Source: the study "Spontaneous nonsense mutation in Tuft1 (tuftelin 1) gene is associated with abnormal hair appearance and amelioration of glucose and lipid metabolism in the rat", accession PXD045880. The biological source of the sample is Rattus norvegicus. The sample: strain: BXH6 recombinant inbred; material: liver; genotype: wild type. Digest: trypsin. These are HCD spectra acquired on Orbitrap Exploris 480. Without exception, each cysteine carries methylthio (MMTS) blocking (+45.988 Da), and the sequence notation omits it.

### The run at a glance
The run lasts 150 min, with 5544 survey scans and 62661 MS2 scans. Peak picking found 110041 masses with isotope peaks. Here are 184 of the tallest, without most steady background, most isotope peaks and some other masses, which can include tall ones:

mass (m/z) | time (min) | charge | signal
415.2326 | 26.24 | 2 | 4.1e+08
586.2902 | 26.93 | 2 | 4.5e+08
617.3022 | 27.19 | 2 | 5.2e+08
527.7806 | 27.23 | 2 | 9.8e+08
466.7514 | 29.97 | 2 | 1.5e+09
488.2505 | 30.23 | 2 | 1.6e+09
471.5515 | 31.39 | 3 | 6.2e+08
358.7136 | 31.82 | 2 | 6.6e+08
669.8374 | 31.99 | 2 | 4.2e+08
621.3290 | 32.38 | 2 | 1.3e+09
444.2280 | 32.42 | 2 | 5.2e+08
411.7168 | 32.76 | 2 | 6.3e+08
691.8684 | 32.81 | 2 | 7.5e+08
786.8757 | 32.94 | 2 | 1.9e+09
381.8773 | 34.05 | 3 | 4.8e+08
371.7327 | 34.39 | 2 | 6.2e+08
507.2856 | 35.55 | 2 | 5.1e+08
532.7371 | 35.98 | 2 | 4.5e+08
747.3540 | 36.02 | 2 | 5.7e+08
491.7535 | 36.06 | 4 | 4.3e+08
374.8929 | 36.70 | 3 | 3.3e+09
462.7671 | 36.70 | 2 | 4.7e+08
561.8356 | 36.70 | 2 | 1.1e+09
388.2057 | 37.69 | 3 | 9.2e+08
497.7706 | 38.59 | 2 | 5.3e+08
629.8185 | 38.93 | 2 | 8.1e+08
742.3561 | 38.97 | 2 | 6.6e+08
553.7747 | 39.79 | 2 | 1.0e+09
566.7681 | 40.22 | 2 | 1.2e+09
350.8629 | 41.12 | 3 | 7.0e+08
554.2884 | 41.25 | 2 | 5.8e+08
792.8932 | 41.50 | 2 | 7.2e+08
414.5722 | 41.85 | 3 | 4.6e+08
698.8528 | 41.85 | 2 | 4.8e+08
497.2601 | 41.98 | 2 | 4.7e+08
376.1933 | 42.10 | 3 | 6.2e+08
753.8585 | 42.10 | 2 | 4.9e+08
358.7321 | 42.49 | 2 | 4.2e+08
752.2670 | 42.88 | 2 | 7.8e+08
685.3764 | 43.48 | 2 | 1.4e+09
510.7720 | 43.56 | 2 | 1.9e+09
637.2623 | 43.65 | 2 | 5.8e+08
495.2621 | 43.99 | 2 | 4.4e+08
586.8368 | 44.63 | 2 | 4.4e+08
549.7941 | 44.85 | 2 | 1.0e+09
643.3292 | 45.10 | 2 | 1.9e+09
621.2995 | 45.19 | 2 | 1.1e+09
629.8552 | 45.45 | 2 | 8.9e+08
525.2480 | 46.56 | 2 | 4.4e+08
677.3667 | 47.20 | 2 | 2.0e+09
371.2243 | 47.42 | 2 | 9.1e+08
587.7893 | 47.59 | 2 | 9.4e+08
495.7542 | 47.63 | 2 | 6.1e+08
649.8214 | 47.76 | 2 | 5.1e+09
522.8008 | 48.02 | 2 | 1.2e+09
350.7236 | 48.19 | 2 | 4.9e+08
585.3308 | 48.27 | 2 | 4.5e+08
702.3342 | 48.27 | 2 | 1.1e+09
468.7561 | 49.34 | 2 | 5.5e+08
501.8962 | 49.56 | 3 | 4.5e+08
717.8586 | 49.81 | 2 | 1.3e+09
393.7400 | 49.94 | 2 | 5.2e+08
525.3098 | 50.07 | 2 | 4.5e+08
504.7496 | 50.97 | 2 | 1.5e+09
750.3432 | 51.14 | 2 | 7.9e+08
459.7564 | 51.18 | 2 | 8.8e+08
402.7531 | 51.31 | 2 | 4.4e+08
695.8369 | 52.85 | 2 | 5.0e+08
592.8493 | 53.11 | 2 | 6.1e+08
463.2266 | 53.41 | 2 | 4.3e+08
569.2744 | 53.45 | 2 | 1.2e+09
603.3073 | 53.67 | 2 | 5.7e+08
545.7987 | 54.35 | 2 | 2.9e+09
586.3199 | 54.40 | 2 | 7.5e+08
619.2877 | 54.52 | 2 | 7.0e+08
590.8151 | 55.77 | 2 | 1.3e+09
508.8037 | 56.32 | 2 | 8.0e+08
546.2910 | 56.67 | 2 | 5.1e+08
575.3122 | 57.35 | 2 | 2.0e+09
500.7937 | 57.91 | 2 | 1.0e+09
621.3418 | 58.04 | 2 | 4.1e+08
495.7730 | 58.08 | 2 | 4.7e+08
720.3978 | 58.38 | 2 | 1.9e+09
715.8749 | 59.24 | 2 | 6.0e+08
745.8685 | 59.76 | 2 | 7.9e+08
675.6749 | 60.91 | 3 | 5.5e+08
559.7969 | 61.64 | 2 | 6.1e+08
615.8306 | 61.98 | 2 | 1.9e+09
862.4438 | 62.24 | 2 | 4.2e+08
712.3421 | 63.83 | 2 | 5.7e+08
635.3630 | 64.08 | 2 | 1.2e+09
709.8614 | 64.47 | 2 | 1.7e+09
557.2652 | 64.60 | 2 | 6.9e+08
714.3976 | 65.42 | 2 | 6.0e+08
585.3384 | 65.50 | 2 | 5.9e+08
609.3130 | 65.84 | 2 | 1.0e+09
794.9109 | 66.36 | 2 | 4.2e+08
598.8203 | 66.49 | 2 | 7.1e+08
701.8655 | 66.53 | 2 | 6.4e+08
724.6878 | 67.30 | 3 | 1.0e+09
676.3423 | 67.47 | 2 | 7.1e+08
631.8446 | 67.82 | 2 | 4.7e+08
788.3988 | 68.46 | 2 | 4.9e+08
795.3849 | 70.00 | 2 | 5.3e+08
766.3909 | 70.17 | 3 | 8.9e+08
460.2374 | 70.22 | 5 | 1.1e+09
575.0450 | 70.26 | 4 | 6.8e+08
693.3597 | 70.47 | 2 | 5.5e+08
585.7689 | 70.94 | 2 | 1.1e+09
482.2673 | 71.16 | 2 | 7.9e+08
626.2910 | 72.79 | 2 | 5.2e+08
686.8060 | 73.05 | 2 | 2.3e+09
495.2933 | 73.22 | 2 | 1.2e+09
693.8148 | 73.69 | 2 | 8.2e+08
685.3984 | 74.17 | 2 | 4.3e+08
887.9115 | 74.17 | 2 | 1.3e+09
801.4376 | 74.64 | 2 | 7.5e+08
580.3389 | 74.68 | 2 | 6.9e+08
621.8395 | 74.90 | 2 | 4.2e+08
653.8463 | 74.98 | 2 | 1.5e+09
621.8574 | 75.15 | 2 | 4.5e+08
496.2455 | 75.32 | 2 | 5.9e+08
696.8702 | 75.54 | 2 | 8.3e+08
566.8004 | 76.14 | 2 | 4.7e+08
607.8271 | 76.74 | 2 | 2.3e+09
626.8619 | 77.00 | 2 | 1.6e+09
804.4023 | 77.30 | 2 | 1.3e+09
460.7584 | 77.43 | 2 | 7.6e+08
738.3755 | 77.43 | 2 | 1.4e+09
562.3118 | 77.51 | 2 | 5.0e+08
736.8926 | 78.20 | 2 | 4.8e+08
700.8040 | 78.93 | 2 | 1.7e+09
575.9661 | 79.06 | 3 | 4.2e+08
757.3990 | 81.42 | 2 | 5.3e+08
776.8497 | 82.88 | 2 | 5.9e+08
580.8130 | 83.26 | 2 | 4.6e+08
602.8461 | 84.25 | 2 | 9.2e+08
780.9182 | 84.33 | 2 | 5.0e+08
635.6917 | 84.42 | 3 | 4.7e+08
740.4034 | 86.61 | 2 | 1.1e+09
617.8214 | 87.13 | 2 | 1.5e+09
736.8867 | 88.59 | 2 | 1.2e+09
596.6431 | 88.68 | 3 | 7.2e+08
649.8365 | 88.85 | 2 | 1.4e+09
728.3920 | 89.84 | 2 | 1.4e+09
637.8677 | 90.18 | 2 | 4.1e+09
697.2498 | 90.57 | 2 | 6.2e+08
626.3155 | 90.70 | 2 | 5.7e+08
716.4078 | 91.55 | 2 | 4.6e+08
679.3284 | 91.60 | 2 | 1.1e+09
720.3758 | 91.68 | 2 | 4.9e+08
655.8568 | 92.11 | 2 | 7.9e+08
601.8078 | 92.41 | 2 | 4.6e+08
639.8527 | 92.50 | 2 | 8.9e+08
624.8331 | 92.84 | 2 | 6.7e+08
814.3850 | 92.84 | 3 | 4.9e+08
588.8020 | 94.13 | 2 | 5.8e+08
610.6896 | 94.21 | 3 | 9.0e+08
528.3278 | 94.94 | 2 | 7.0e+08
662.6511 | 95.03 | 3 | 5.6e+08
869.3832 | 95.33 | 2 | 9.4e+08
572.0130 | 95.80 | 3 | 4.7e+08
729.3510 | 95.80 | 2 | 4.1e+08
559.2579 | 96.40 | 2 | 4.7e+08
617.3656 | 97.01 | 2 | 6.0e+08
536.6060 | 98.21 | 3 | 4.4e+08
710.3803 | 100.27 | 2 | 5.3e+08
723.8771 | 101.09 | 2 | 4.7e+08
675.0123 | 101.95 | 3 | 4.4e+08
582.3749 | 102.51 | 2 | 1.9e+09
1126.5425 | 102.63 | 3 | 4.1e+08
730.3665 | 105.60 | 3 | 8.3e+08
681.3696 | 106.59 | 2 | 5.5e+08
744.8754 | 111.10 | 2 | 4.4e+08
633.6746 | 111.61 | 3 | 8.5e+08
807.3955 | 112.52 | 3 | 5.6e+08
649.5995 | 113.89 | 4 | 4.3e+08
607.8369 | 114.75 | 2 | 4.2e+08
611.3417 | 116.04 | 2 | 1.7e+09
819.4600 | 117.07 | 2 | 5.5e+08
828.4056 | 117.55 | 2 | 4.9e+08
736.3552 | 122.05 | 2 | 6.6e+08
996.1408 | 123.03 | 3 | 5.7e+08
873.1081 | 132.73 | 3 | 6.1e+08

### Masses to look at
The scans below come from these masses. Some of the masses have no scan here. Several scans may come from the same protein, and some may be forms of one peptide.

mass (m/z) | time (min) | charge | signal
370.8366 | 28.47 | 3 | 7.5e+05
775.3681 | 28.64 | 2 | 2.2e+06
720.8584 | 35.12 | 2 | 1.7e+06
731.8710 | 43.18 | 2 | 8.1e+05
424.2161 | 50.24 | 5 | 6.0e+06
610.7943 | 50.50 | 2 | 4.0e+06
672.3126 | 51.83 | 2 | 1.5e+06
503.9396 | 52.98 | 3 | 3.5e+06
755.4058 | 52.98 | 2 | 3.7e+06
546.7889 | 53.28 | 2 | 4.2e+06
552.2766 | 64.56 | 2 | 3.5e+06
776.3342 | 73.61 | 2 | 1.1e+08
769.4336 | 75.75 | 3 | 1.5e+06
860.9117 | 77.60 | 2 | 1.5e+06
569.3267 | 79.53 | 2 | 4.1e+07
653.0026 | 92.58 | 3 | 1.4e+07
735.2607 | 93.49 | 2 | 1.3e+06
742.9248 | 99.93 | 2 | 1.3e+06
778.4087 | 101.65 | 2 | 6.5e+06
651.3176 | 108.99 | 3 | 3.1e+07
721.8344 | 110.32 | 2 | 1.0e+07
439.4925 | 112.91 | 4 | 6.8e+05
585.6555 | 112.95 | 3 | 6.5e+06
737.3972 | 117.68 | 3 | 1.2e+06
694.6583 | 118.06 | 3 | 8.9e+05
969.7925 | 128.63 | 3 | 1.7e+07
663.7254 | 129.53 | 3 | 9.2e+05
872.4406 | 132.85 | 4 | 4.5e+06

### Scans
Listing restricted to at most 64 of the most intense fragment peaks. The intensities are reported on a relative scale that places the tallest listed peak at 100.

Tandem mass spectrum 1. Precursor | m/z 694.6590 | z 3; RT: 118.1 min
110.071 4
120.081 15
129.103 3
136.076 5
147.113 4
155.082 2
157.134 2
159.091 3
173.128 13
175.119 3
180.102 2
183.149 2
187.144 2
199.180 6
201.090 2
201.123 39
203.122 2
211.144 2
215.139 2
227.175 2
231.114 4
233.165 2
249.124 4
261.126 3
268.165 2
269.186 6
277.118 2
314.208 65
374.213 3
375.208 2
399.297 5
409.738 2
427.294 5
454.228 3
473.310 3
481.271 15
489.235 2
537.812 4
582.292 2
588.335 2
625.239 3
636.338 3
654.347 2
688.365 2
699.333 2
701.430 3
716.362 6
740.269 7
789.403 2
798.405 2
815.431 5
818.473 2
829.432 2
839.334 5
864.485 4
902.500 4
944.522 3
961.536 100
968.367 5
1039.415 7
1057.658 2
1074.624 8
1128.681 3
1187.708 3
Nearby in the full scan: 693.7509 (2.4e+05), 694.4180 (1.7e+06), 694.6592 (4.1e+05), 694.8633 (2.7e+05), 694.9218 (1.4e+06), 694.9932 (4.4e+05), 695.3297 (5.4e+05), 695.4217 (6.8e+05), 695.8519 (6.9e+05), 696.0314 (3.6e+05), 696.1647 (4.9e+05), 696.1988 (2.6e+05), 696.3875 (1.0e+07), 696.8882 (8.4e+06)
Marked peaks: 120.081 (imm F) | 740.269 (y6+) | 1039.415 (y9+) | 968.367 (y8+) | 839.334 (y7+) | 249.124 (a2+) | 175.119 (y1+) | 625.239 (y5+) | 277.118 (b2+)
Peptide: EFPGLADVTIAEVDCTAER (confidence 0.90)

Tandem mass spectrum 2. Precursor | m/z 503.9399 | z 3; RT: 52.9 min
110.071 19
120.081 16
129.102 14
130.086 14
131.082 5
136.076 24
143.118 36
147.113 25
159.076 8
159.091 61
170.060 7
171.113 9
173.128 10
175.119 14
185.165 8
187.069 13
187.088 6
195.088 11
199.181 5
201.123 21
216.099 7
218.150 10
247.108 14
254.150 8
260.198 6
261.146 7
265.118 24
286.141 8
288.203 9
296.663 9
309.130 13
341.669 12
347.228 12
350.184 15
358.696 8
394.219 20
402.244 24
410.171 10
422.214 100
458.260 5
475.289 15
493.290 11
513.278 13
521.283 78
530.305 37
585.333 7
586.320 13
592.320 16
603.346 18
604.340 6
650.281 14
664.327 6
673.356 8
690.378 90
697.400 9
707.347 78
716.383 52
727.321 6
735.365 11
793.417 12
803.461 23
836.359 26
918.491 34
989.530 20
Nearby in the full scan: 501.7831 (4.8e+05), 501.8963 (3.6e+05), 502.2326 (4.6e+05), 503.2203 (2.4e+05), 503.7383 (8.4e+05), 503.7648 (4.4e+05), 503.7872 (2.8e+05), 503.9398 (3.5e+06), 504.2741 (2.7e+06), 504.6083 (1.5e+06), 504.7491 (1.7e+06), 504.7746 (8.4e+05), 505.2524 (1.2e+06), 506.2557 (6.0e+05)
Marked peaks: 422.214 (b5+) | 690.378 (y6+) | 521.283 (b6+) | 707.347 (b8+) | 143.118 (int GI-CO) | 918.491 (y8+) | 147.113 (y1+) | 803.461 (y7+) | 201.123 (int LS) | 989.530 (y9+) | 394.219 (a5+) | 110.071 (imm H) | 603.346 (y5+) | 592.320 (b7+) | 475.289 (y4+) | 129.102 (y1-H2O+) | 130.086 (y1-NH3+) | 309.130 (b4+) | 586.320 (y5-NH3+) | 347.228 (y3+) | 493.290 (a6+) | 195.088 (b2+) | 173.128 (int LS-CO) | 171.113 (int GI) | 296.663 (b7++) | 286.141 (int VAD) | 673.356 (y6-NH3+) | 261.146 (b6++) | 216.099 (int SQ) | 585.333 (y5-H2O+) | 260.198 (y2+) | 458.260 (y4-NH3+)
Peptide: HGGGIVADLSQQSLK (confidence 0.99)

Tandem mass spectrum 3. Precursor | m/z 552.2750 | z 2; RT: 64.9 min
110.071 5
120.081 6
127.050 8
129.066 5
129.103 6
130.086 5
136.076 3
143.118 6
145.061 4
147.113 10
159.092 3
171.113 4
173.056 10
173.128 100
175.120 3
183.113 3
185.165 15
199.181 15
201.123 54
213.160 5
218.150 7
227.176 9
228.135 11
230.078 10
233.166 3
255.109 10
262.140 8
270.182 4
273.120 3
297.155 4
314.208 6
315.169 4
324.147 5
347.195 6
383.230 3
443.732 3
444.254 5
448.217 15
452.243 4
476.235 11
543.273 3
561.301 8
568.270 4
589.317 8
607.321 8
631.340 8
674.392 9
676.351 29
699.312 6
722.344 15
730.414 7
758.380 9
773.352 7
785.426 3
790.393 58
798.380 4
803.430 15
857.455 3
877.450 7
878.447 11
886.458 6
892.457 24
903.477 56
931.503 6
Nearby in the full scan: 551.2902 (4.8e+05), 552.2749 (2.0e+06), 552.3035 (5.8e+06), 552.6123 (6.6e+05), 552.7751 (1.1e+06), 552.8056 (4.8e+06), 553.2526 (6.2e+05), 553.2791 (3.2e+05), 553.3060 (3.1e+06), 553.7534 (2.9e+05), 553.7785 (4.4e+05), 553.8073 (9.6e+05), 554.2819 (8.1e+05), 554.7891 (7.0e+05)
Marked peaks: 448.217 (y3+) | 803.430 (y6+) | 147.113 (y1+) | 173.056 (b2+) | 230.078 (b3+) | 674.392 (y5+) | 561.301 (y4+) | 262.140 (y2+) | 129.103 (y1-H2O+) | 130.086 (y1-NH3+) | 145.061 (a2+) | 785.426 (y6-H2O+) | 159.092 (imm W) | 543.273 (precursor-H2O++)
Peptide: GDGAELIWDK (confidence 0.99)
Probably co-isolated: SLLNSLEEAK/2 at m/z 552.30, with 201.123 (b2+) | 218.150 (y2+) | 314.208 (b3+) | 347.195 (y3+) | 476.235 (y4+) | 589.317 (y5+) | 676.351 (y6+) | 790.393 (y7+) | 886.458 (b8+) | 903.477 (y8+)

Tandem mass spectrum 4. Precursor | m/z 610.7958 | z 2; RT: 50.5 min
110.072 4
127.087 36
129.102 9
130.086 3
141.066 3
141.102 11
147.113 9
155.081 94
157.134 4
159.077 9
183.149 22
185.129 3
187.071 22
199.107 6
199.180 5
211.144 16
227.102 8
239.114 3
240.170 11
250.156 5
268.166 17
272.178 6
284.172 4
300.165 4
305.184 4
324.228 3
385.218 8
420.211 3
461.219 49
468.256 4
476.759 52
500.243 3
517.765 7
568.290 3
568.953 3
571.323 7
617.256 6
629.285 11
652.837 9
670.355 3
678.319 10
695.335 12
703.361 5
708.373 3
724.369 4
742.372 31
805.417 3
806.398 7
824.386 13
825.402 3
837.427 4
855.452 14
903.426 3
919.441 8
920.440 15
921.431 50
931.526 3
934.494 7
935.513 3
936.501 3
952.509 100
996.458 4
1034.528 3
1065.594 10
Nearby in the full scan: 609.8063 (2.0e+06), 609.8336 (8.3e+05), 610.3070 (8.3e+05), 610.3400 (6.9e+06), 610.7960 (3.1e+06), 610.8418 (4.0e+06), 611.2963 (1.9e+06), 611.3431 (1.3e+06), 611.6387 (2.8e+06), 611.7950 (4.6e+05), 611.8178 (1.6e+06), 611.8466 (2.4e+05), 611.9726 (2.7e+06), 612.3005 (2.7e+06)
Marked peaks: 921.431 (y8+) | 461.219 (y8++) | 187.071 (b2+) | 824.386 (y7+) | 695.335 (y6+) | 678.319 (y6-NH3+) | 159.077 (a2+) | 129.102 (y1-H2O+) | 147.113 (y1+) | 517.765 (y9++) | 617.256 (int PEFQD) | 305.184 (y3+) | 130.086 (y1-NH3+) | 1034.528 (y9+) | 903.426 (y8-H2O+) | 420.211 (y4+)
Peptide: GELPEFQDGTK (confidence 0.99)
Probably co-isolated: GPLPIIEDTHK/2 at m/z 610.34, with 155.081 (b2+) | 268.166 (b3+) | 284.172 (y2+) | 385.218 (y3+) | 742.372 (y6+) | 936.501 (b9+) | 952.509 (y8+) | 1065.594 (y9+)

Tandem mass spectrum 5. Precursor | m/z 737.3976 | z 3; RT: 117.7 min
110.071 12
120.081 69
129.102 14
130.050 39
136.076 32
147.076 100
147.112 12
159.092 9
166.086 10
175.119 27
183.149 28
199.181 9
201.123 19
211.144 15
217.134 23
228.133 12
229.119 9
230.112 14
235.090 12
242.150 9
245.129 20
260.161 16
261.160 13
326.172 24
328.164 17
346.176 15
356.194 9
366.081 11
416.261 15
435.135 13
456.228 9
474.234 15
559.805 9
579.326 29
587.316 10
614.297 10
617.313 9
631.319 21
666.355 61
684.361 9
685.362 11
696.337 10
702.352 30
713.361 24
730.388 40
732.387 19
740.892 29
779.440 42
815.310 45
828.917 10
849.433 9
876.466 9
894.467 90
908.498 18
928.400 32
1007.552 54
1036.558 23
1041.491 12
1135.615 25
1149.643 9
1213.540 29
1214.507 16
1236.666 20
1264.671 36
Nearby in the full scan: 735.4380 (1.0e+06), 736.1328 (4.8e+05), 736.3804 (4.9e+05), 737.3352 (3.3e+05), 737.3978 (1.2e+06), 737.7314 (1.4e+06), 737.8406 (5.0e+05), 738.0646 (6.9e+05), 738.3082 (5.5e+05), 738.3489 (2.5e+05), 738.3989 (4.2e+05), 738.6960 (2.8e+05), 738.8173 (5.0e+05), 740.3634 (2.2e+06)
Marked peaks: 894.467 (y7+) | 120.081 (imm F) | 666.355 (y5+) | 1007.552 (y8+) | 779.440 (y6+) | 730.388 (b6+) | 136.076 (imm Y) | 740.892 (y12++) | 579.326 (y4+) | 175.119 (y1+) | 1135.615 (y9+) | 713.361 (b6-NH3+) | 217.134 (int PF-CO) | 631.319 (b5+) | 245.129 (int PF) | 1236.666 (y10+) | 732.387 (y12-NH3++) | 201.123 (int LS) | 328.164 (int PFT-H2O) | 474.234 (int PFTQ) | 346.176 (int PFT) | 416.261 (y3+) | 230.112 (int TQ) | 228.133 (b2+) | 614.297 (b5-NH3+) | 587.316 (int PFTQL) | 229.119 (int LD) | 242.150 (int QL) | 356.194 (b3+)
Peptide: LNQQFVPFTQLDLSYLQR (confidence 0.99)
Probably co-isolated: LCGDLISCFQER/2 at m/z 738.31, with 435.135 (b4+) | 928.400 (y7+) | 1041.491 (y8+) | 1213.540 (y10+)

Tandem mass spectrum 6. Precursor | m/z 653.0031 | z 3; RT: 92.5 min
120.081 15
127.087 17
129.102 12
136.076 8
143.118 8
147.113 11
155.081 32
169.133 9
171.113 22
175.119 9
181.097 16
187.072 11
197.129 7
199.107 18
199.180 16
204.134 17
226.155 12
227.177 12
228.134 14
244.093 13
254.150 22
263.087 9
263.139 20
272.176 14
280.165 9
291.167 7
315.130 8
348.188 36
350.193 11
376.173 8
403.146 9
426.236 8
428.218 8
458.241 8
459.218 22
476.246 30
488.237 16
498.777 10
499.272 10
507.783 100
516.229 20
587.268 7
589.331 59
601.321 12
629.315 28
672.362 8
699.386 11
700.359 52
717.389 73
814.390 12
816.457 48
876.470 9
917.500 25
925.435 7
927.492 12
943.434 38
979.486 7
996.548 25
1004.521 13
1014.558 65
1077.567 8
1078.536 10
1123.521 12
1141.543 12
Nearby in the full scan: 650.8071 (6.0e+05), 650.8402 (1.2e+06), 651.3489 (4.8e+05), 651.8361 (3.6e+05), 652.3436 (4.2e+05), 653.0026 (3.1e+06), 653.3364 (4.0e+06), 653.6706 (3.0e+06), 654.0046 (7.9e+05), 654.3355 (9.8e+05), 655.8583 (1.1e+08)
Marked peaks: 507.783 (y10++) | 717.389 (y7+) | 1014.558 (y10+) | 589.331 (y6+) | 816.457 (y8+) | 943.434 (b10+) | 348.188 (y4+) | 155.081 (b2+) | 476.246 (y5+) | 629.315 (b6+) | 917.500 (y9+) | 996.548 (y10-H2O+) | 171.113 (int PT-CO) | 459.218 (y5-NH3+) | 254.150 (b3+) | 516.229 (b5+) | 199.107 (int PT) | 204.134 (y2+) | 127.087 (a2+) | 488.237 (a5+) | 199.180 (int LL-CO) | 181.097 (int PT-H2O) | 228.134 (int VQ) | 244.093 (int GGE) | 601.321 (a6+) | 227.177 (int LL) | 1123.521 (b12-H2O+) | 814.390 (b9+) | 1141.543 (b12+) | 129.102 (y1-H2O+) | 226.155 (a3+) | 187.072 (int GE) | 350.193 (y7-H2O++) | 147.113 (y1+) | 499.272 (y10-NH3++) | 498.777 (y10-H2O++) | 403.146 (b4+) | 169.133 (int PV-CO) | 263.087 (int CL) | 315.130 (int AGGE) | 376.173 (int CLL) | 426.236 (int PTVQ) | 925.435 (b10-H2O+) | 197.129 (int PV) | 291.167 (y3+)
Peptide: GPVCLLAGGEPTVQLQGSGK (confidence 0.99)

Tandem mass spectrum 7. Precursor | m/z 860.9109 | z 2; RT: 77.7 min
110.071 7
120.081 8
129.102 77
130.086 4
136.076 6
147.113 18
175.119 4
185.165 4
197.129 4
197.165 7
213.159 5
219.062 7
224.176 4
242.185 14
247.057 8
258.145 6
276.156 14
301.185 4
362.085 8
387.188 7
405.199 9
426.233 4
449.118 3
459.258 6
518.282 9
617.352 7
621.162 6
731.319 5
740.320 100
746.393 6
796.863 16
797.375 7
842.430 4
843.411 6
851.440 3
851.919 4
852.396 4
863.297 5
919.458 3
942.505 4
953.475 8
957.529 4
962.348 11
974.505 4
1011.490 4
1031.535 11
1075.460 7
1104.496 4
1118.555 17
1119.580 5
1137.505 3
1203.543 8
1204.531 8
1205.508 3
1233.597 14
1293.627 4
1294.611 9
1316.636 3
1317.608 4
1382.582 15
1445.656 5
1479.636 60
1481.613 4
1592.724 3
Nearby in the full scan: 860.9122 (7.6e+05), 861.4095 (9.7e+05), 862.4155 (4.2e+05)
Marked peaks: 740.320 (y13++) | 129.102 (y1-H2O+) | 1479.636 (y13+) | 147.113 (y1+) | 1118.555 (y10+) | 796.863 (y14++) | 1382.582 (y12+) | 242.185 (b2+) | 276.156 (y2+) | 1233.597 (y11+) | 1031.535 (y9+) | 518.282 (y4+) | 405.199 (y3+) | 1203.543 (b11+) | 247.057 (int PC) | 362.085 (int PCD) | 219.062 (int PC-CO) | 617.352 (y5+) | 387.188 (y3-H2O+) | 746.393 (y6+) | 258.145 (y2-H2O+) | 621.162 (int PCDSGD) | 731.319 (y13-H2O++) | 1445.656 (b13+) | 213.159 (int VI) | 130.086 (y1-NH3+) | 185.165 (int VI-CO) | 852.396 (precursor-NH3++) | 224.176 (b2-H2O+) | 974.505 (y8+) | 1592.724 (y14+) | 449.118 (int PCDS) | 1316.636 (b12+)
Peptide: KLPCDSGDLEVIEEK (confidence 0.99)

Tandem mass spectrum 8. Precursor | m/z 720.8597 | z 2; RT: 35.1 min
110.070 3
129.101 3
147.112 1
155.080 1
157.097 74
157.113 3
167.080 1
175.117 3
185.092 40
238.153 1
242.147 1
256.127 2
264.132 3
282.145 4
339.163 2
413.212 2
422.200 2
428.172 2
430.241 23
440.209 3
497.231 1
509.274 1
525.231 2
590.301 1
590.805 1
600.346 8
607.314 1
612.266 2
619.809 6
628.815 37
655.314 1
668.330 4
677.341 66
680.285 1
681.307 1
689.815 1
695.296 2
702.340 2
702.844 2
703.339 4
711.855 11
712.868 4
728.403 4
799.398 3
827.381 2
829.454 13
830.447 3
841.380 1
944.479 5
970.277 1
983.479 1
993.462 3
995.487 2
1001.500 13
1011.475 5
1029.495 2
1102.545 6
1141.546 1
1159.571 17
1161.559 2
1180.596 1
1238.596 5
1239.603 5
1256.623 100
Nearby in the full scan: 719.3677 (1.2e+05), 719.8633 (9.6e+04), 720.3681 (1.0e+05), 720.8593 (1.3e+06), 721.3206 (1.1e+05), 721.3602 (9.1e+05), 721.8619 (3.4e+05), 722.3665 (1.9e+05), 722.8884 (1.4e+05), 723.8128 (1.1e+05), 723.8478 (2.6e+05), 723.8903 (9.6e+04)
Marked peaks: 1256.623 (y13+) | 157.097 (a2+) | 677.341 (y14++) | 185.092 (b2+) | 628.815 (y13++) | 430.241 (y4+) | 1159.571 (y12+) | 829.454 (y8+) | 1001.500 (y10+) | 711.855 (precursor-H2O++) | 600.346 (y6+) | 619.809 (y13-H2O++) | 1102.545 (y11+) | 1239.603 (y13-NH3+) | 944.479 (y9+) | 1011.475 (b11+) | 668.330 (y14-H2O++) | 282.145 (b3+) | 728.403 (y7+) | 264.132 (b3-H2O+) | 175.117 (y1+) | 993.462 (b11-H2O+) | 440.209 (b5+) | 339.163 (b4+) | 256.127 (int PGT) | 1161.559 (b13-H2O+) | 695.296 (b8-H2O+) | 612.266 (b7+) | 413.212 (y4-NH3+) | 525.231 (int PPGTGD) | 422.200 (b5-H2O+) | 983.479 (a11+) | 155.080 (int PG) | 167.080 (b2-H2O+) | 497.231 (b6+)
Peptide: SPPGTGDTQGLPASR (confidence 0.99)

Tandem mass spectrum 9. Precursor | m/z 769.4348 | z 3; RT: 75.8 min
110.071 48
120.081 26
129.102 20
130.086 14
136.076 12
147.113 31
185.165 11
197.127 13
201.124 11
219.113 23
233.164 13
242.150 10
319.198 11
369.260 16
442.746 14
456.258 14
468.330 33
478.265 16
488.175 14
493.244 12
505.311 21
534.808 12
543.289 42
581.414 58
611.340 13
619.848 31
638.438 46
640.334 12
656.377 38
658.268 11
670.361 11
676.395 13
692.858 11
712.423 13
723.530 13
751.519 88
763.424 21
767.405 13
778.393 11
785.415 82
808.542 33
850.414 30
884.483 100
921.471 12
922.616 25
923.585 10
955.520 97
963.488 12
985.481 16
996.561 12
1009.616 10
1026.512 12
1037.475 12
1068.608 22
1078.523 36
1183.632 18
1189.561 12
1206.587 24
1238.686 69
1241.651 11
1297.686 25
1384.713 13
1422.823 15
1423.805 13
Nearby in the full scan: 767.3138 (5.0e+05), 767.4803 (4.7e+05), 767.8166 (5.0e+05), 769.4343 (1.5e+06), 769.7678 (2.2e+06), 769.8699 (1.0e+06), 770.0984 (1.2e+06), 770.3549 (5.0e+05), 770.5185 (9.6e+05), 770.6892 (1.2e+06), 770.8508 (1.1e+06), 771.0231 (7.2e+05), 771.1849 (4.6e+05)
Marked peaks: 884.483 (y8+) | 955.520 (y9+) | 751.519 (b7+) | 785.415 (y7+) | 1238.686 (b13+) | 581.414 (b5+) | 110.071 (imm H) | 638.438 (b6+) | 543.289 (y5+) | 656.377 (y6+) | 808.542 (b8+) | 468.330 (b4+) | 147.113 (y1+) | 619.848 (b13++) | 120.081 (b2-NH3++) | 1297.686 (y13+) | 1068.608 (y10+) | 763.424 (precursor-H2O+++) | 505.311 (b10++) | 129.102 (y1-H2O+) | 1183.632 (y11+) | 369.260 (b3+) | 478.265 (y9++) | 1422.823 (b15+) | 130.086 (y1-NH3+) | 442.746 (y8++) | 456.258 (y4+) | 611.340 (b13-NH3++) | 723.530 (a7+) | 1384.713 (y14+) | 767.405 (y7-H2O+) | 676.395 (b14++) | 640.334 (y13-H2O++) | 534.808 (y10++) | 319.198 (y3+) | 778.393 (y16++) | 692.858 (y14++) | 201.124 (y2-NH3+) | 1009.616 (b10+)
Peptide: RVIVIGIGNSGGDLAVEISHTAK (confidence 0.99)

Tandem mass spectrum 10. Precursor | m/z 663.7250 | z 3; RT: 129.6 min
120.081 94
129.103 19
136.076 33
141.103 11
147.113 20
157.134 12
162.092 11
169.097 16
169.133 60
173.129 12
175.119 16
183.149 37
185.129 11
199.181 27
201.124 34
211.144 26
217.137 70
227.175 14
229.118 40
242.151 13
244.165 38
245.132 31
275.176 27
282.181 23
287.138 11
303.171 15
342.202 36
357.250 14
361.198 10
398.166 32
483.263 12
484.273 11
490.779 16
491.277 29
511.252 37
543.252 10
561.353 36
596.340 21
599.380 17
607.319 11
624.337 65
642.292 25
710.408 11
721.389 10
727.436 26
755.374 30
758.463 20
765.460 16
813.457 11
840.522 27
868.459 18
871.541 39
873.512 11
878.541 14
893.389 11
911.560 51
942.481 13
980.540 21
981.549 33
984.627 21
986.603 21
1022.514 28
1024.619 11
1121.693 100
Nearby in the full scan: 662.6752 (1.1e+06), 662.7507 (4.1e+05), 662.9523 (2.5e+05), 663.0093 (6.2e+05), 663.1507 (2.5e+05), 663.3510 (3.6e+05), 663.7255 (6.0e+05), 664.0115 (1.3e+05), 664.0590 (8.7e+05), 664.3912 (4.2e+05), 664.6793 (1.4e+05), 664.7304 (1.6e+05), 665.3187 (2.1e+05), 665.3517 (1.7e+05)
Marked peaks: 1121.693 (y10+) | 217.137 (a2+) | 624.337 (int PDGQLL) | 911.560 (y8+) | 244.165 (y2+) | 511.252 (int PDGQL) | 561.353 (y10++) | 398.166 (int PDGQ) | 245.132 (b2+) | 755.374 (b7+) | 840.522 (y7+) | 727.436 (y6+) | 642.292 (b6+) | 282.181 (int PIA) | 758.463 (y14-NH3++) | 147.113 (y1+) | 129.103 (y1-H2O+) | 868.459 (b8+) | 599.380 (y5+) | 357.250 (y3+) | 710.408 (y6-NH3+)
Peptide: LMPDGQLLPIAIQLELPK (confidence 0.99)

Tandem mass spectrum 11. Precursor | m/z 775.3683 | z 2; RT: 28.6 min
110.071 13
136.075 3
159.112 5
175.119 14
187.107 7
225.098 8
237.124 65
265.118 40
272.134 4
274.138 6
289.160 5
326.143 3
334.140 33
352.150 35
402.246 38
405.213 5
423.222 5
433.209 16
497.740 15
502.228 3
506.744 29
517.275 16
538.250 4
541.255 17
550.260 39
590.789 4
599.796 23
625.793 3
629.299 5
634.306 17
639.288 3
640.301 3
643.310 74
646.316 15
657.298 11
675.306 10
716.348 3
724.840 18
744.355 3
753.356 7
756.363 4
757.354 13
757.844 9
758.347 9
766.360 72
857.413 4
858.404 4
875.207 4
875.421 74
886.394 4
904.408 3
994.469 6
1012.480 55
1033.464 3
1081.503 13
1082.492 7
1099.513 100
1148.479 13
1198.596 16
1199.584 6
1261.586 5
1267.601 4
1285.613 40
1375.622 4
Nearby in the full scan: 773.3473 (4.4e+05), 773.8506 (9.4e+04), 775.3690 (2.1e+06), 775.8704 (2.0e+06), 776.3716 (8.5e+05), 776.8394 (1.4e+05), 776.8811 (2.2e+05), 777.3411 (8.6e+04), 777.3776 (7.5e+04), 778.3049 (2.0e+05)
Marked peaks: 1099.513 (y9+) | 875.421 (y7+) | 643.310 (y11++) | 766.360 (precursor-H2O++) | 237.124 (a2+) | 1012.480 (y8+) | 1285.613 (y11+) | 265.118 (b2+) | 550.260 (y9++) | 402.246 (y3+) | 352.150 (b3+) | 334.140 (b3-H2O+) | 506.744 (y8++) | 599.796 (y10++) | 724.840 (y12++) | 541.255 (y9-H2O++) | 634.306 (y11-H2O++) | 517.275 (y4+) | 433.209 (b4-H2O+) | 497.740 (y8-H2O++) | 646.316 (y5+) | 175.119 (y1+) | 757.354 (y6-NH3+) | 110.071 (imm H) | 1081.503 (y9-H2O+) | 1148.479 (b10+) | 657.298 (b6-H2O+) | 675.306 (b6+) | 758.347 (b7-H2O+) | 225.098 (int SH) | 187.107 (int SV) | 1082.492 (y9-NH3+) | 274.138 (int SVS) | 994.469 (y8-H2O+) | 289.160 (y2+) | 159.112 (int SV-CO) | 857.413 (y7-H2O+) | 590.789 (y10-H2O++) | 538.250 (b5+) | 858.404 (y7-NH3+) | 1267.601 (y11-H2O+) | 272.134 (y2-NH3+) | 1375.622 (b12+) | 756.363 (y6-H2O+) | 1033.464 (b9+) | 904.408 (b8+) | 326.143 (int SHT) | 136.075 (imm Y)
Peptide: TYSVSHTQEDLNR (confidence 0.99)

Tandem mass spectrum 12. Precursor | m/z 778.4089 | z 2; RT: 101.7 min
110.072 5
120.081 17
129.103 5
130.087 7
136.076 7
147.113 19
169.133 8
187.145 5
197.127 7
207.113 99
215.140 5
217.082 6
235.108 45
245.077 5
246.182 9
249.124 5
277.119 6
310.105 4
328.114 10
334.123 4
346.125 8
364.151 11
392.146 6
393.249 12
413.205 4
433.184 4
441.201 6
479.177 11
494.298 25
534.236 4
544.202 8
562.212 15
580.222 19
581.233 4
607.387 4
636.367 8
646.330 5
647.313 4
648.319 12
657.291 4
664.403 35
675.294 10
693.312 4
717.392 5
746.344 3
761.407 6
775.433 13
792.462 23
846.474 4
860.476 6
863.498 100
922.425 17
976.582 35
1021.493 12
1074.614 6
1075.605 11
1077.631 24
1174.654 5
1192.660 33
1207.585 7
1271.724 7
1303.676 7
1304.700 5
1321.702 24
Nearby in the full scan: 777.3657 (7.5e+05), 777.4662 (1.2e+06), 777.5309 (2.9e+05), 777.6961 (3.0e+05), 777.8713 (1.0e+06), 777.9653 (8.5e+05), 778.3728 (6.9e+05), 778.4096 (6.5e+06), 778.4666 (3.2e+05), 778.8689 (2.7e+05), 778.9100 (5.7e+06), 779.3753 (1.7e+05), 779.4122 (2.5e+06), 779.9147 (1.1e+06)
Marked peaks: 863.498 (y8+) | 207.113 (a2+) | 235.108 (b2+) | 664.403 (y6+) | 976.582 (y9+) | 1192.660 (y11+) | 494.298 (y4+) | 1077.631 (y10+) | 1321.702 (y12+) | 792.462 (y7+) | 580.222 (b5+) | 147.113 (y1+) | 120.081 (imm F) | 562.212 (b5-H2O+) | 775.433 (y7-NH3+) | 393.249 (y3+) | 479.177 (b4+) | 364.151 (b3+) | 328.114 (int EDT-H2O) | 675.294 (b6-H2O+) | 246.182 (y2+) | 346.125 (int EDT) | 130.087 (y1-NH3+) | 197.127 (int TI-H2O) | 277.119 (int FE) | 392.146 (int FED) | 217.082 (int DT) | 1174.654 (y11-H2O+) | 245.077 (int ED) | 249.124 (int TF) | 129.103 (y1-H2O+) | 187.145 (int TI-CO) | 215.140 (int TI) | 693.312 (b6+) | 846.474 (y8-NH3+) | 607.387 (y5+)
Peptide: SFEDTIAQGITFVK (confidence 0.99)

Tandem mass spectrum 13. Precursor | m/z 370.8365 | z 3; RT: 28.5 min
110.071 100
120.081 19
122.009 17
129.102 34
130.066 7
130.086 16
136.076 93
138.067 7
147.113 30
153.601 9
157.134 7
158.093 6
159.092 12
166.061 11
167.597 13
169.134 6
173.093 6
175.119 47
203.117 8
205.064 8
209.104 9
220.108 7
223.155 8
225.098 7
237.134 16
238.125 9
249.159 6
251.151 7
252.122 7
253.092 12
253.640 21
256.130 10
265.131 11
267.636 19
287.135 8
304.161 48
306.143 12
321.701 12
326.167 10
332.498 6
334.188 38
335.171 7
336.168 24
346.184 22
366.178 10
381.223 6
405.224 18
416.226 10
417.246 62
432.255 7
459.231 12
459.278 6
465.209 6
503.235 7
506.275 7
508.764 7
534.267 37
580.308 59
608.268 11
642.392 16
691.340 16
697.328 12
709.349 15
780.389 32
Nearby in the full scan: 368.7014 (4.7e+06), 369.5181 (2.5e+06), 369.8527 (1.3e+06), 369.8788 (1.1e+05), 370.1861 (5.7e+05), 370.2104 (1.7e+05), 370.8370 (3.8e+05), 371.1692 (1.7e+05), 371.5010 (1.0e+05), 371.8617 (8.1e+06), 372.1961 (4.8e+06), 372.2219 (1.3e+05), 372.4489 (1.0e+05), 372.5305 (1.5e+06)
Marked peaks: 110.071 (imm H) | 175.119 (y1+) | 346.184 (y3+) | 253.092 (b2+) | 608.268 (y5+) | 366.178 (b3+) | 503.235 (b4+) | 225.098 (a2+) | 252.122 (b4++) | 158.093 (y1-NH3+)
Peptide: DHIHCLGNR (confidence 0.95)

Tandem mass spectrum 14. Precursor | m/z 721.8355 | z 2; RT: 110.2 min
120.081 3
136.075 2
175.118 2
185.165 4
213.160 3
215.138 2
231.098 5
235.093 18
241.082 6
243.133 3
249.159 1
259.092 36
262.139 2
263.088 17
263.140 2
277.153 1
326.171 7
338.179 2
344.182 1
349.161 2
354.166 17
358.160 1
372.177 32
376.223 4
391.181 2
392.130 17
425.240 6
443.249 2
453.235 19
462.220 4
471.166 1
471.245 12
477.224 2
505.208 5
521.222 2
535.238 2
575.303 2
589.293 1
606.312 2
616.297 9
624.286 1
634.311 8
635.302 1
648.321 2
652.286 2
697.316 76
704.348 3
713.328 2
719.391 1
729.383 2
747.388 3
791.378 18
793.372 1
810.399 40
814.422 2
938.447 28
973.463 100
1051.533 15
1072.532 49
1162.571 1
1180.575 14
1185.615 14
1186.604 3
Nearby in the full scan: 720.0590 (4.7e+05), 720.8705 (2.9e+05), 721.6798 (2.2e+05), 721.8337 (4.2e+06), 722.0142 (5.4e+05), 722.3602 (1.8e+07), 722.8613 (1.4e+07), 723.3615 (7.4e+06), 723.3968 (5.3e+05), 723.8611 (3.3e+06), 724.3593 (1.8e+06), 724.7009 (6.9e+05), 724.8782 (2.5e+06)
Marked peaks: 938.447 (y8+) | 791.378 (y7+) | 235.093 (a2+) | 392.130 (b3+) | 263.088 (b2+) | 1051.533 (y9+) | 1180.575 (y10+) | 462.220 (y4+) | 120.081 (imm F) | 704.348 (y6+) | 391.181 (y3+) | 262.139 (y2+) | 575.303 (y5+) | 652.286 (b5+) | 1162.571 (y10-H2O+) | 624.286 (a5+)
Peptide: CLELFSELAEDK (confidence 0.99)
Probably co-isolated: EEIVYLPCIYR/2 at m/z 722.36, with 175.118 (y1+) | 259.092 (b2+) | 338.179 (y2+) | 372.177 (b3+) | 471.245 (b4+) | 634.311 (b5+) | 697.316 (y5+) | 747.388 (b6+) | 810.399 (y6+) | 973.463 (y7+) | 1072.532 (y8+) | 1185.615 (y9+)

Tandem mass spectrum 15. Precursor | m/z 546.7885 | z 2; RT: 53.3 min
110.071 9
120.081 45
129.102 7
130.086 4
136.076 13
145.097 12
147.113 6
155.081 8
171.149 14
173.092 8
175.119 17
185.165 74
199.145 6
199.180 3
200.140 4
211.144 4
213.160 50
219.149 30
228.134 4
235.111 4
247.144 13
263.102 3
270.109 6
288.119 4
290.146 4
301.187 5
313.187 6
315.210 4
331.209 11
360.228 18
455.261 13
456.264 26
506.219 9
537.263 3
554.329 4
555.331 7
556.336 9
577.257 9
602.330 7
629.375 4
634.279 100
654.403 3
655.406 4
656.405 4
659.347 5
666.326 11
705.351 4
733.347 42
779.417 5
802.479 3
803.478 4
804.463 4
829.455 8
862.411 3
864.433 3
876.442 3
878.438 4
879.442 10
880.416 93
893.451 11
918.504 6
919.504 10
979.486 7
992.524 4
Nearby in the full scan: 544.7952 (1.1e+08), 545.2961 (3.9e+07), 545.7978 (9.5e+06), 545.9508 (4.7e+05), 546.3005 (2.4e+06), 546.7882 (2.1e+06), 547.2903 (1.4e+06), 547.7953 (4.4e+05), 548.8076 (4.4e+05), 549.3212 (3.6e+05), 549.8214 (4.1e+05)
Marked peaks: 634.279 (y6+) | 880.416 (y8+) | 185.165 (a2+) | 213.160 (b2+) | 120.081 (imm F) | 733.347 (y7+) | 219.149 (int VF-CO) | 360.228 (b3+) | 175.119 (y1+) | 247.144 (int VF) | 506.219 (y4+) | 577.257 (y5+) | 979.486 (y9+) | 270.109 (int ASE-H2O) | 288.119 (int ASE) | 290.146 (y2+) | 228.134 (int VGA) | 862.411 (y8-H2O+)
Peptide: LVFVGASEDR (confidence 0.99)

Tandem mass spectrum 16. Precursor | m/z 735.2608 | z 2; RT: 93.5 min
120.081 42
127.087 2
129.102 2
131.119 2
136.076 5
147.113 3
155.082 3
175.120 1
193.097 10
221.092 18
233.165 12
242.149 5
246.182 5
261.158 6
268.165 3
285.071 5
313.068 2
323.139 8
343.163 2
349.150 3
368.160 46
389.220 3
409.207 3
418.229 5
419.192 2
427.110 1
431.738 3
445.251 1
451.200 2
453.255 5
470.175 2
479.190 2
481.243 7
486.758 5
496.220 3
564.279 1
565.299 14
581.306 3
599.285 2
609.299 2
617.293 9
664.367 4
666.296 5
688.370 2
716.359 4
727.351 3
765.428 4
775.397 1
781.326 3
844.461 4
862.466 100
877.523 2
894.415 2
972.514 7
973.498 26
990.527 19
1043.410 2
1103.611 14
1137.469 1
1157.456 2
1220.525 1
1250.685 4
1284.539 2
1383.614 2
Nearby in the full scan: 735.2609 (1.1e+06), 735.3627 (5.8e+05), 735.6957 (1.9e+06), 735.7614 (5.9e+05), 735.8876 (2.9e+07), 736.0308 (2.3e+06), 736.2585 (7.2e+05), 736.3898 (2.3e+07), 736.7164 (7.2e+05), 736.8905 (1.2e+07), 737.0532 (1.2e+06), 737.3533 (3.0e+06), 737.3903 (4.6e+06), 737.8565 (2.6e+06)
Marked peaks: 666.296 (y6+) | 285.071 (a2+) | 136.076 (imm Y) | 147.113 (y1+) | 781.326 (y7+) | 1157.456 (y10+) | 1043.410 (y9+) | 129.102 (y1-H2O+) | 470.175 (y4+) | 313.068 (b2+) | 894.415 (y8+) | 427.110 (b3+)
Peptide: CYNCLDPVSSCK (confidence 0.90)
Probably co-isolated: GYFIQPTVFGDVK/2 at m/z 735.89, with 221.092 (b2+) | 246.182 (y2+) | 368.160 (b3+) | 418.229 (y4+) | 481.243 (b4+) | 565.299 (y5+) | 664.367 (y6+) | 862.466 (y8+) | 990.527 (y9+) | 1103.611 (y10+) | 1250.685 (y11+)

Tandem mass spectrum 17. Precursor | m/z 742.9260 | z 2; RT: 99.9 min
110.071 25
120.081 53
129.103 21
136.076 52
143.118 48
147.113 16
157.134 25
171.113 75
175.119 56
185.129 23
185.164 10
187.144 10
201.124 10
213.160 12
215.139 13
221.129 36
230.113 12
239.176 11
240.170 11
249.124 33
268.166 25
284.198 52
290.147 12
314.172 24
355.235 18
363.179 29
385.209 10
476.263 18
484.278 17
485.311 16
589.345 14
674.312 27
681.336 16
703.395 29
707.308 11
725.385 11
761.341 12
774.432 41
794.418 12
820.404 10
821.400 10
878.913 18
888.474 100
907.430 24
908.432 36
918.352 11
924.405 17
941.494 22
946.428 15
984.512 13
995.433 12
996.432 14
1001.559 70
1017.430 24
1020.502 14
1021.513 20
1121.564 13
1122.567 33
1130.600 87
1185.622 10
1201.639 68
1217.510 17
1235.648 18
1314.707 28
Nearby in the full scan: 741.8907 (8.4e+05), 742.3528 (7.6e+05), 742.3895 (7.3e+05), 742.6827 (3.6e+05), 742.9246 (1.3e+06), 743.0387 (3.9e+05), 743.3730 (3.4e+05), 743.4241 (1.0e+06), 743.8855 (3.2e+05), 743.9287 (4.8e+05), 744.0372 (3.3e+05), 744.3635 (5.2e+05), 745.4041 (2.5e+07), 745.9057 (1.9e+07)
Marked peaks: 888.474 (y8+) | 1130.600 (y10+) | 171.113 (b2+) | 1001.559 (y9+) | 1201.639 (y11+) | 175.119 (y1+) | 284.198 (b3+) | 143.118 (a2+) | 774.432 (y7+) | 363.179 (y3+) | 703.395 (y6+) | 157.134 (int LA-CO) | 314.172 (int LAE) | 185.129 (int LA) | 355.235 (b4+) | 476.263 (y4+) | 484.278 (b5+) | 589.345 (y5+) | 213.160 (int VL) | 185.164 (int VL-CO)
Peptide: AVLAELNANLLGMR (confidence 0.90)

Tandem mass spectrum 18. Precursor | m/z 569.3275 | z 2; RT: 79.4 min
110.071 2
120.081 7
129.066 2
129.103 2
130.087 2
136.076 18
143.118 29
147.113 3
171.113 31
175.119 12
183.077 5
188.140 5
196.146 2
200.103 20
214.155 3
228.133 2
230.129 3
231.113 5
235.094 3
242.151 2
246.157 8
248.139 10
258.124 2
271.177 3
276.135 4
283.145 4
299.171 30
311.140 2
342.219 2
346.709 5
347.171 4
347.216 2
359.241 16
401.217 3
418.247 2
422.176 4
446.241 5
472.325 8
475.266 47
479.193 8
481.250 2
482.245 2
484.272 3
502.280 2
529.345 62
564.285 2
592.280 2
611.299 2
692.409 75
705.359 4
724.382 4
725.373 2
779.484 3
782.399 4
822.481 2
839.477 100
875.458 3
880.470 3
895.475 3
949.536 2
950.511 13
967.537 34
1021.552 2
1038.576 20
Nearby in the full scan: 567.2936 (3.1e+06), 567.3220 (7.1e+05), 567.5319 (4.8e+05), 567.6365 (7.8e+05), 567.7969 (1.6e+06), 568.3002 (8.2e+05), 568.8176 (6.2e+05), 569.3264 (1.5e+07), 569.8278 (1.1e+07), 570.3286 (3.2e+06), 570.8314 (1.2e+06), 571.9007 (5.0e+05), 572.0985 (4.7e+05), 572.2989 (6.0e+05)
Marked peaks: 839.477 (y7+) | 692.409 (y6+) | 529.345 (y5+) | 967.537 (y8+) | 171.113 (b2+) | 299.171 (b3+) | 143.118 (a2+) | 1038.576 (y9+) | 200.103 (int AQ) | 136.076 (imm Y) | 359.241 (y3+) | 950.511 (y8-NH3+) | 175.119 (y1+) | 248.139 (int QF-CO) | 246.157 (y2+) | 472.325 (y4+) | 120.081 (imm F) | 346.709 (y6++) | 446.241 (b4+) | 347.171 (int AQF) | 283.145 (int FY-CO) | 276.135 (int QF) | 484.272 (y8++) | 271.177 (a3+) | 875.458 (b8-NH3+) | 592.280 (b5-NH3+) | 1021.552 (y9-NH3+) | 418.247 (a4+) | 311.140 (int FY)
Peptide: VAQFYGLLAR (confidence 0.99)

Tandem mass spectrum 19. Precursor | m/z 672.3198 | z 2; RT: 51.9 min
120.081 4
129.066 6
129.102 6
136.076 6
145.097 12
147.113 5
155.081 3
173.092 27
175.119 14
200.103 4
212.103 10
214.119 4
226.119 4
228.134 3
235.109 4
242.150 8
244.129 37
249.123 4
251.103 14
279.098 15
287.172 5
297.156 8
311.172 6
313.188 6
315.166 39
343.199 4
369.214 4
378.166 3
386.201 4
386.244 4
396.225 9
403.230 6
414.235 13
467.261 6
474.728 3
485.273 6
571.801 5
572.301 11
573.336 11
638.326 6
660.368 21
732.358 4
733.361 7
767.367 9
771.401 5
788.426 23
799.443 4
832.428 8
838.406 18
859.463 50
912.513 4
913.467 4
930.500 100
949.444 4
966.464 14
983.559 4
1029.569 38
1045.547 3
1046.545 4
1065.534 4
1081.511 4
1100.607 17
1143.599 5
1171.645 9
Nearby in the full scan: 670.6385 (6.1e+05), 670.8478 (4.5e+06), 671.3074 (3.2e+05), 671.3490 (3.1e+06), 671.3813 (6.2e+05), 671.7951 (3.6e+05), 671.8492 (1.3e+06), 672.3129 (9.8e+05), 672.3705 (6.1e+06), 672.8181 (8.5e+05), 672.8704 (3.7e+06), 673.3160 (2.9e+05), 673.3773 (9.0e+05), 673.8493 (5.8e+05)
Marked peaks: 838.406 (y7+) | 279.098 (b2+) | 966.464 (y8+) | 175.119 (y1+) | 251.103 (a2+) | 767.367 (y6+) | 136.076 (imm Y) | 638.326 (y5+) | 949.444 (y8-NH3+) | 120.081 (imm F) | 1065.534 (y9+) | 474.728 (y8-H2O++) | 378.166 (b3+)
Peptide: DYVQAETSFQR (confidence 0.99)
Probably co-isolated: TAAAVAAQSGILDR/2 at m/z 672.36, with 173.092 (b2+) | 244.129 (b3+) | 315.166 (b4+) | 403.230 (y3+) | 414.235 (b5+) | 485.273 (b6+) | 573.336 (y5+) | 660.368 (y6+) | 771.401 (b9+) | 788.426 (y7+) | 859.463 (y8+) | 930.500 (y9+) | 1029.569 (y10+) | 1100.607 (y11+) | 1171.645 (y12+)

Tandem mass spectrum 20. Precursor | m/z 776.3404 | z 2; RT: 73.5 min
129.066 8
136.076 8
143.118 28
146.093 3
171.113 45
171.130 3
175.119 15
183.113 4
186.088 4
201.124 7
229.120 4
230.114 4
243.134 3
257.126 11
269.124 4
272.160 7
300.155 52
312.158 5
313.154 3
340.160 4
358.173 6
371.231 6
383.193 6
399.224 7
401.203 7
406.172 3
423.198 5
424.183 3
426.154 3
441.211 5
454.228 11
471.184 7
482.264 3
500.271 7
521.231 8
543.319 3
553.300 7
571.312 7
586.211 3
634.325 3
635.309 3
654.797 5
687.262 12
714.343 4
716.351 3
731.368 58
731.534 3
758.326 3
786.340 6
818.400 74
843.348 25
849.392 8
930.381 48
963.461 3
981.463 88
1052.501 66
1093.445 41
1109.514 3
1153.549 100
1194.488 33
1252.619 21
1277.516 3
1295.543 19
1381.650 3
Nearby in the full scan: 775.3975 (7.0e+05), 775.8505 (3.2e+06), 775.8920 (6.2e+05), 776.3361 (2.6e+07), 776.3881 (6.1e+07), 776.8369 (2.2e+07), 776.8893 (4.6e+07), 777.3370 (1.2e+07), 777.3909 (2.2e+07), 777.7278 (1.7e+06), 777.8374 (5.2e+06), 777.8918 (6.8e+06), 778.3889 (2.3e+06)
Marked peaks: 930.381 (y8+) | 1093.445 (y9+) | 1194.488 (y10+) | 843.348 (y7+) | 1295.543 (y11+) | 175.119 (y1+) | 687.262 (y5+) | 257.126 (b3+) | 129.066 (b2+) | 136.076 (imm Y) | 471.184 (y3+) | 358.173 (b4+) | 441.211 (b5-H2O+) | 340.160 (b4-H2O+) | 1277.516 (y11-H2O+) | 586.211 (y4+)
Peptide: AGQTTYSGVTDCFR (confidence 0.90)

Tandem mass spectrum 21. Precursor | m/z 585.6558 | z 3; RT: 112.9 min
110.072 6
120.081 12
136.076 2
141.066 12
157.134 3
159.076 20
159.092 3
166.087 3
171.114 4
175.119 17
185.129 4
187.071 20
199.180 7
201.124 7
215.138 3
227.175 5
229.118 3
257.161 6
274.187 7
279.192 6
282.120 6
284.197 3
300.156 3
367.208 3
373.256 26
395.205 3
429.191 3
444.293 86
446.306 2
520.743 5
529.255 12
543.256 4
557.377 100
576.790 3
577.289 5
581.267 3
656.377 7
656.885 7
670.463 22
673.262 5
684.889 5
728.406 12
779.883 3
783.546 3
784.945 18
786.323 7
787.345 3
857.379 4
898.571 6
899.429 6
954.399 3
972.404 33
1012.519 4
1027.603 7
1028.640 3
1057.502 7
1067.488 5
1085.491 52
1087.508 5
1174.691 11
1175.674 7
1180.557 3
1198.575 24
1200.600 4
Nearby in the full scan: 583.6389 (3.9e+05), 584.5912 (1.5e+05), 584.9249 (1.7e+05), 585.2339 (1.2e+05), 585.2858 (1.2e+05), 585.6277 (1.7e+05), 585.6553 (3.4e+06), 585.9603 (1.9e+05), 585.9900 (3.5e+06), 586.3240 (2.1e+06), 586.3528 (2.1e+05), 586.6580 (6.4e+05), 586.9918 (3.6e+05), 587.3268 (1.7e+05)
Marked peaks: 557.377 (y5+) | 444.293 (y4+) | 1085.491 (b10+) | 972.404 (b9+) | 373.256 (y3+) | 1198.575 (b11+) | 670.463 (y6+) | 187.071 (b2+) | 159.076 (a2+) | 784.945 (y14++) | 175.119 (y1+) | 728.406 (y13++) | 120.081 (imm F) | 1174.691 (y10+) | 199.180 (int LL-CO) | 201.124 (int LS) | 274.187 (y2+) | 1057.502 (a10+) | 656.885 (y11++ 13C) | 656.377 (y11++) | 257.161 (y2-NH3+) | 279.192 (y5++) | 282.120 (int SGH) | 898.571 (y8+) | 110.072 (imm H) | 227.175 (int LL) | 1067.488 (b10-H2O+) | 684.889 (y12++) | 185.129 (int LA) | 171.114 (int AV) | 857.379 (b8+) | 229.118 (int DL) | 395.205 (int LSGH) | 157.134 (int LA-CO) | 300.156 (b3+) | 1180.557 (b11-H2O+) | 783.546 (y7+) | 429.191 (b8++) | 581.267 (b6+) | 954.399 (b9-H2O+) | 284.197 (int LAV)
Peptide: GELSGHFEDLLLAVVR (confidence 0.99)

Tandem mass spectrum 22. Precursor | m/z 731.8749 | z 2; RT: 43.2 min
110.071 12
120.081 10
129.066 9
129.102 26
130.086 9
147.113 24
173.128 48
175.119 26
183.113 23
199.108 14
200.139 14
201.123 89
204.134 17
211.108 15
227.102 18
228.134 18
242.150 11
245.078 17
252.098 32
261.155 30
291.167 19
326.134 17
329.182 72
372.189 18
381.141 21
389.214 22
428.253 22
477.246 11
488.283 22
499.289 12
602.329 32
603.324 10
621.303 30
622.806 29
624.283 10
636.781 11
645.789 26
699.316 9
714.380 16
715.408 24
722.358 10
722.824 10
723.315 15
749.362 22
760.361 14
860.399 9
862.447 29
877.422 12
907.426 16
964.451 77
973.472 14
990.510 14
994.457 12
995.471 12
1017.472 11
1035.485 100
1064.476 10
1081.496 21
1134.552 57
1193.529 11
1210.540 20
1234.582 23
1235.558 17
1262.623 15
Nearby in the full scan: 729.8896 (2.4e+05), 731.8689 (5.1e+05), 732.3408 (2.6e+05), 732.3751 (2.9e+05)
Marked peaks: 1035.485 (y10+) | 201.123 (b2+) | 964.451 (y9+) | 329.182 (b3+) | 1134.552 (y11+) | 173.128 (a2+) | 621.303 (y6+) | 622.806 (y12-H2O++) | 129.102 (y1-H2O+) | 147.113 (y1+) | 183.113 (b2-H2O+) | 749.362 (y7+) | 428.253 (b4+) | 291.167 (y3+) | 228.134 (int QV) | 204.134 (y2+) | 714.380 (b7+) | 1262.623 (y12+) | 200.139 (int QV-CO) | 877.422 (y8+) | 499.289 (b5+) | 477.246 (y4+) | 1017.472 (y10-H2O+) | 242.150 (int LQ) | 130.086 (y1-NH3+) | 860.399 (y8-NH3+)
Peptide: SLQVASQQGSWSGK (confidence 0.90)

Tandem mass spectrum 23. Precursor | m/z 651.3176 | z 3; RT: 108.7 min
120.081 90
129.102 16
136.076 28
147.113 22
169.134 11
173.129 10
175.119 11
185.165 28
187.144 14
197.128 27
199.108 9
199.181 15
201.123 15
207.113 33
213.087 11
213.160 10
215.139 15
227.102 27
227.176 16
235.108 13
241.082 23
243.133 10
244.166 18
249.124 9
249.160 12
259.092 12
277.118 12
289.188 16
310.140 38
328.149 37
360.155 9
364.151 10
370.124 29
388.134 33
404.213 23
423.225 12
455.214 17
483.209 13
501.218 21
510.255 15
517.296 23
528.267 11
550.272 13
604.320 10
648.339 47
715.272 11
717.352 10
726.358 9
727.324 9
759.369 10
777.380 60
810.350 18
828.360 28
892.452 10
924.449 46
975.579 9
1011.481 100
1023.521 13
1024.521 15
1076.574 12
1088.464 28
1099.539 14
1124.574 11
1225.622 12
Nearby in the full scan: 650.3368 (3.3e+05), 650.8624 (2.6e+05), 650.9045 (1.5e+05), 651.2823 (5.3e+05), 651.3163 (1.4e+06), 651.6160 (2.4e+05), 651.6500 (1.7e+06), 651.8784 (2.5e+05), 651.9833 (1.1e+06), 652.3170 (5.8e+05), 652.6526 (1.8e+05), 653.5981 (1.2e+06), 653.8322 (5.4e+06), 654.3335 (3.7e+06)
Marked peaks: 1011.481 (y9+) | 120.081 (imm F) | 777.380 (y7+) | 648.339 (y6+) | 924.449 (y8+) | 310.140 (int PET-H2O) | 328.149 (int PET) | 207.113 (int SF-CO) | 388.134 (b3+) | 370.124 (b3-H2O+) | 828.360 (b7+) | 227.102 (int PE) | 197.128 (int TI-H2O) | 404.213 (y4+) | 241.082 (b2-H2O+) | 517.296 (y5+) | 147.113 (y1+) | 501.218 (b4+) | 810.350 (b7-H2O+) | 129.102 (y1-H2O+) | 289.188 (y3+) | 215.139 (int TI) | 201.123 (y2-NH3+) | 187.144 (int TI-CO) | 483.209 (b4-H2O+) | 235.108 (int SF) | 277.118 (int FE) | 1225.622 (y11+) | 259.092 (b2+) | 528.267 (int PETIS) | 1124.574 (y10+) | 364.151 (int SFE) | 759.369 (y7-H2O+) | 717.352 (y13-H2O++) | 243.133 (int EI) | 726.358 (y13++) | 249.124 (int FE-CO) | 199.108 (int PE-CO)
Peptide: EEEIPETISFEMLDAAK (confidence 0.90)

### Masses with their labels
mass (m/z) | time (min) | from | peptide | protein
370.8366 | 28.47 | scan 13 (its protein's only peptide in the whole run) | DHIHCLGNR | Tm2d3 (rests on one peptide)
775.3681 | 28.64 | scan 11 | TYSVSHTQEDLNR | Ugt1a7
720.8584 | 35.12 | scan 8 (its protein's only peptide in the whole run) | SPPGTGDTQGLPASR | Retreg3 (rests on one peptide)
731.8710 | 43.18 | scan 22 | SLQVASQQGSWSGK | Skic3
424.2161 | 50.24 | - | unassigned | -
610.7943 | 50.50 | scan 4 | GELPEFQDGTK | Aip
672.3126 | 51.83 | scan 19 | DYVQAETSFQR | Skic3
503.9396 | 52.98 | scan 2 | HGGGIVADLSQQSLK | Ppp1r7
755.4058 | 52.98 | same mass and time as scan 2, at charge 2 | HGGGIVADLSQQSLK | Ppp1r7
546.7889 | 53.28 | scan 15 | LVFVGASEDR | Pex6
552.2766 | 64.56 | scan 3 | GDGAELIWDK | Uba2
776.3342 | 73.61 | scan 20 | AGQTTYSGVTDCFR | Slc25a13
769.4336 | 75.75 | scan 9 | RVIVIGIGNSGGDLAVEISHTAK | Fmo5
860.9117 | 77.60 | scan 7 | KLPCDSGDLEVIEEK | Nemf
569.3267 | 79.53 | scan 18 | VAQFYGLLAR | Glyctk
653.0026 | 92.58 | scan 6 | GPVCLLAGGEPTVQLQGSGK | Glyctk
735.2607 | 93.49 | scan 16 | CYNCLDPVSSCK | Cd59
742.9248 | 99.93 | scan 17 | AVLAELNANLLGMR | Nemf
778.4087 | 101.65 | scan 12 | SFEDTIAQGITFVK | Txndc5
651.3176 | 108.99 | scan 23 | EEEIPETISFEMLDAAK | Fam162a
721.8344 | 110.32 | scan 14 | CLELFSELAEDK | Hsp90ab1
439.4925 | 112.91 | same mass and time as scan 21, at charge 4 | GELSGHFEDLLLAVVR | Anxa3
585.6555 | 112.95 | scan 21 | GELSGHFEDLLLAVVR | Anxa3
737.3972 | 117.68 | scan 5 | LNQQFVPFTQLDLSYLQR | Mgat1
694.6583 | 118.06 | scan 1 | EFPGLADVTIAEVDCTAER | Txndc5
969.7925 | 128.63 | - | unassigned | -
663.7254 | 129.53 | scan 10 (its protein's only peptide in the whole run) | LMPDGQLLPIAIQLELPK | Alox15 (rests on one peptide)
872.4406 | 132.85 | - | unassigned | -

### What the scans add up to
- Scans 1 and 12: 2 peptides of protein disulfide-isomerase (Txndc5, A0ABK0M279). These scans cover residues 331-344 and 367-385 of its 432 residues.
- Scans 6 and 18: 2 peptides of Glycerate kinase (Glyctk, Q0VGK3). These scans cover residues 344-353 and 400-419 of its 523 residues.
- Scans 7 and 17: 2 peptides of Ribosome quality control complex subunit NEMF (Nemf, A0A8I6A2E1). These scans cover residues 12-25 and 818-832 of its 1065 residues.
- Scans 19 and 22: 2 peptides of SKI3 subunit of superkiller complex (Skic3, D3ZL50). These scans cover residues 435-445 and 1425-1438 of its 1563 residues.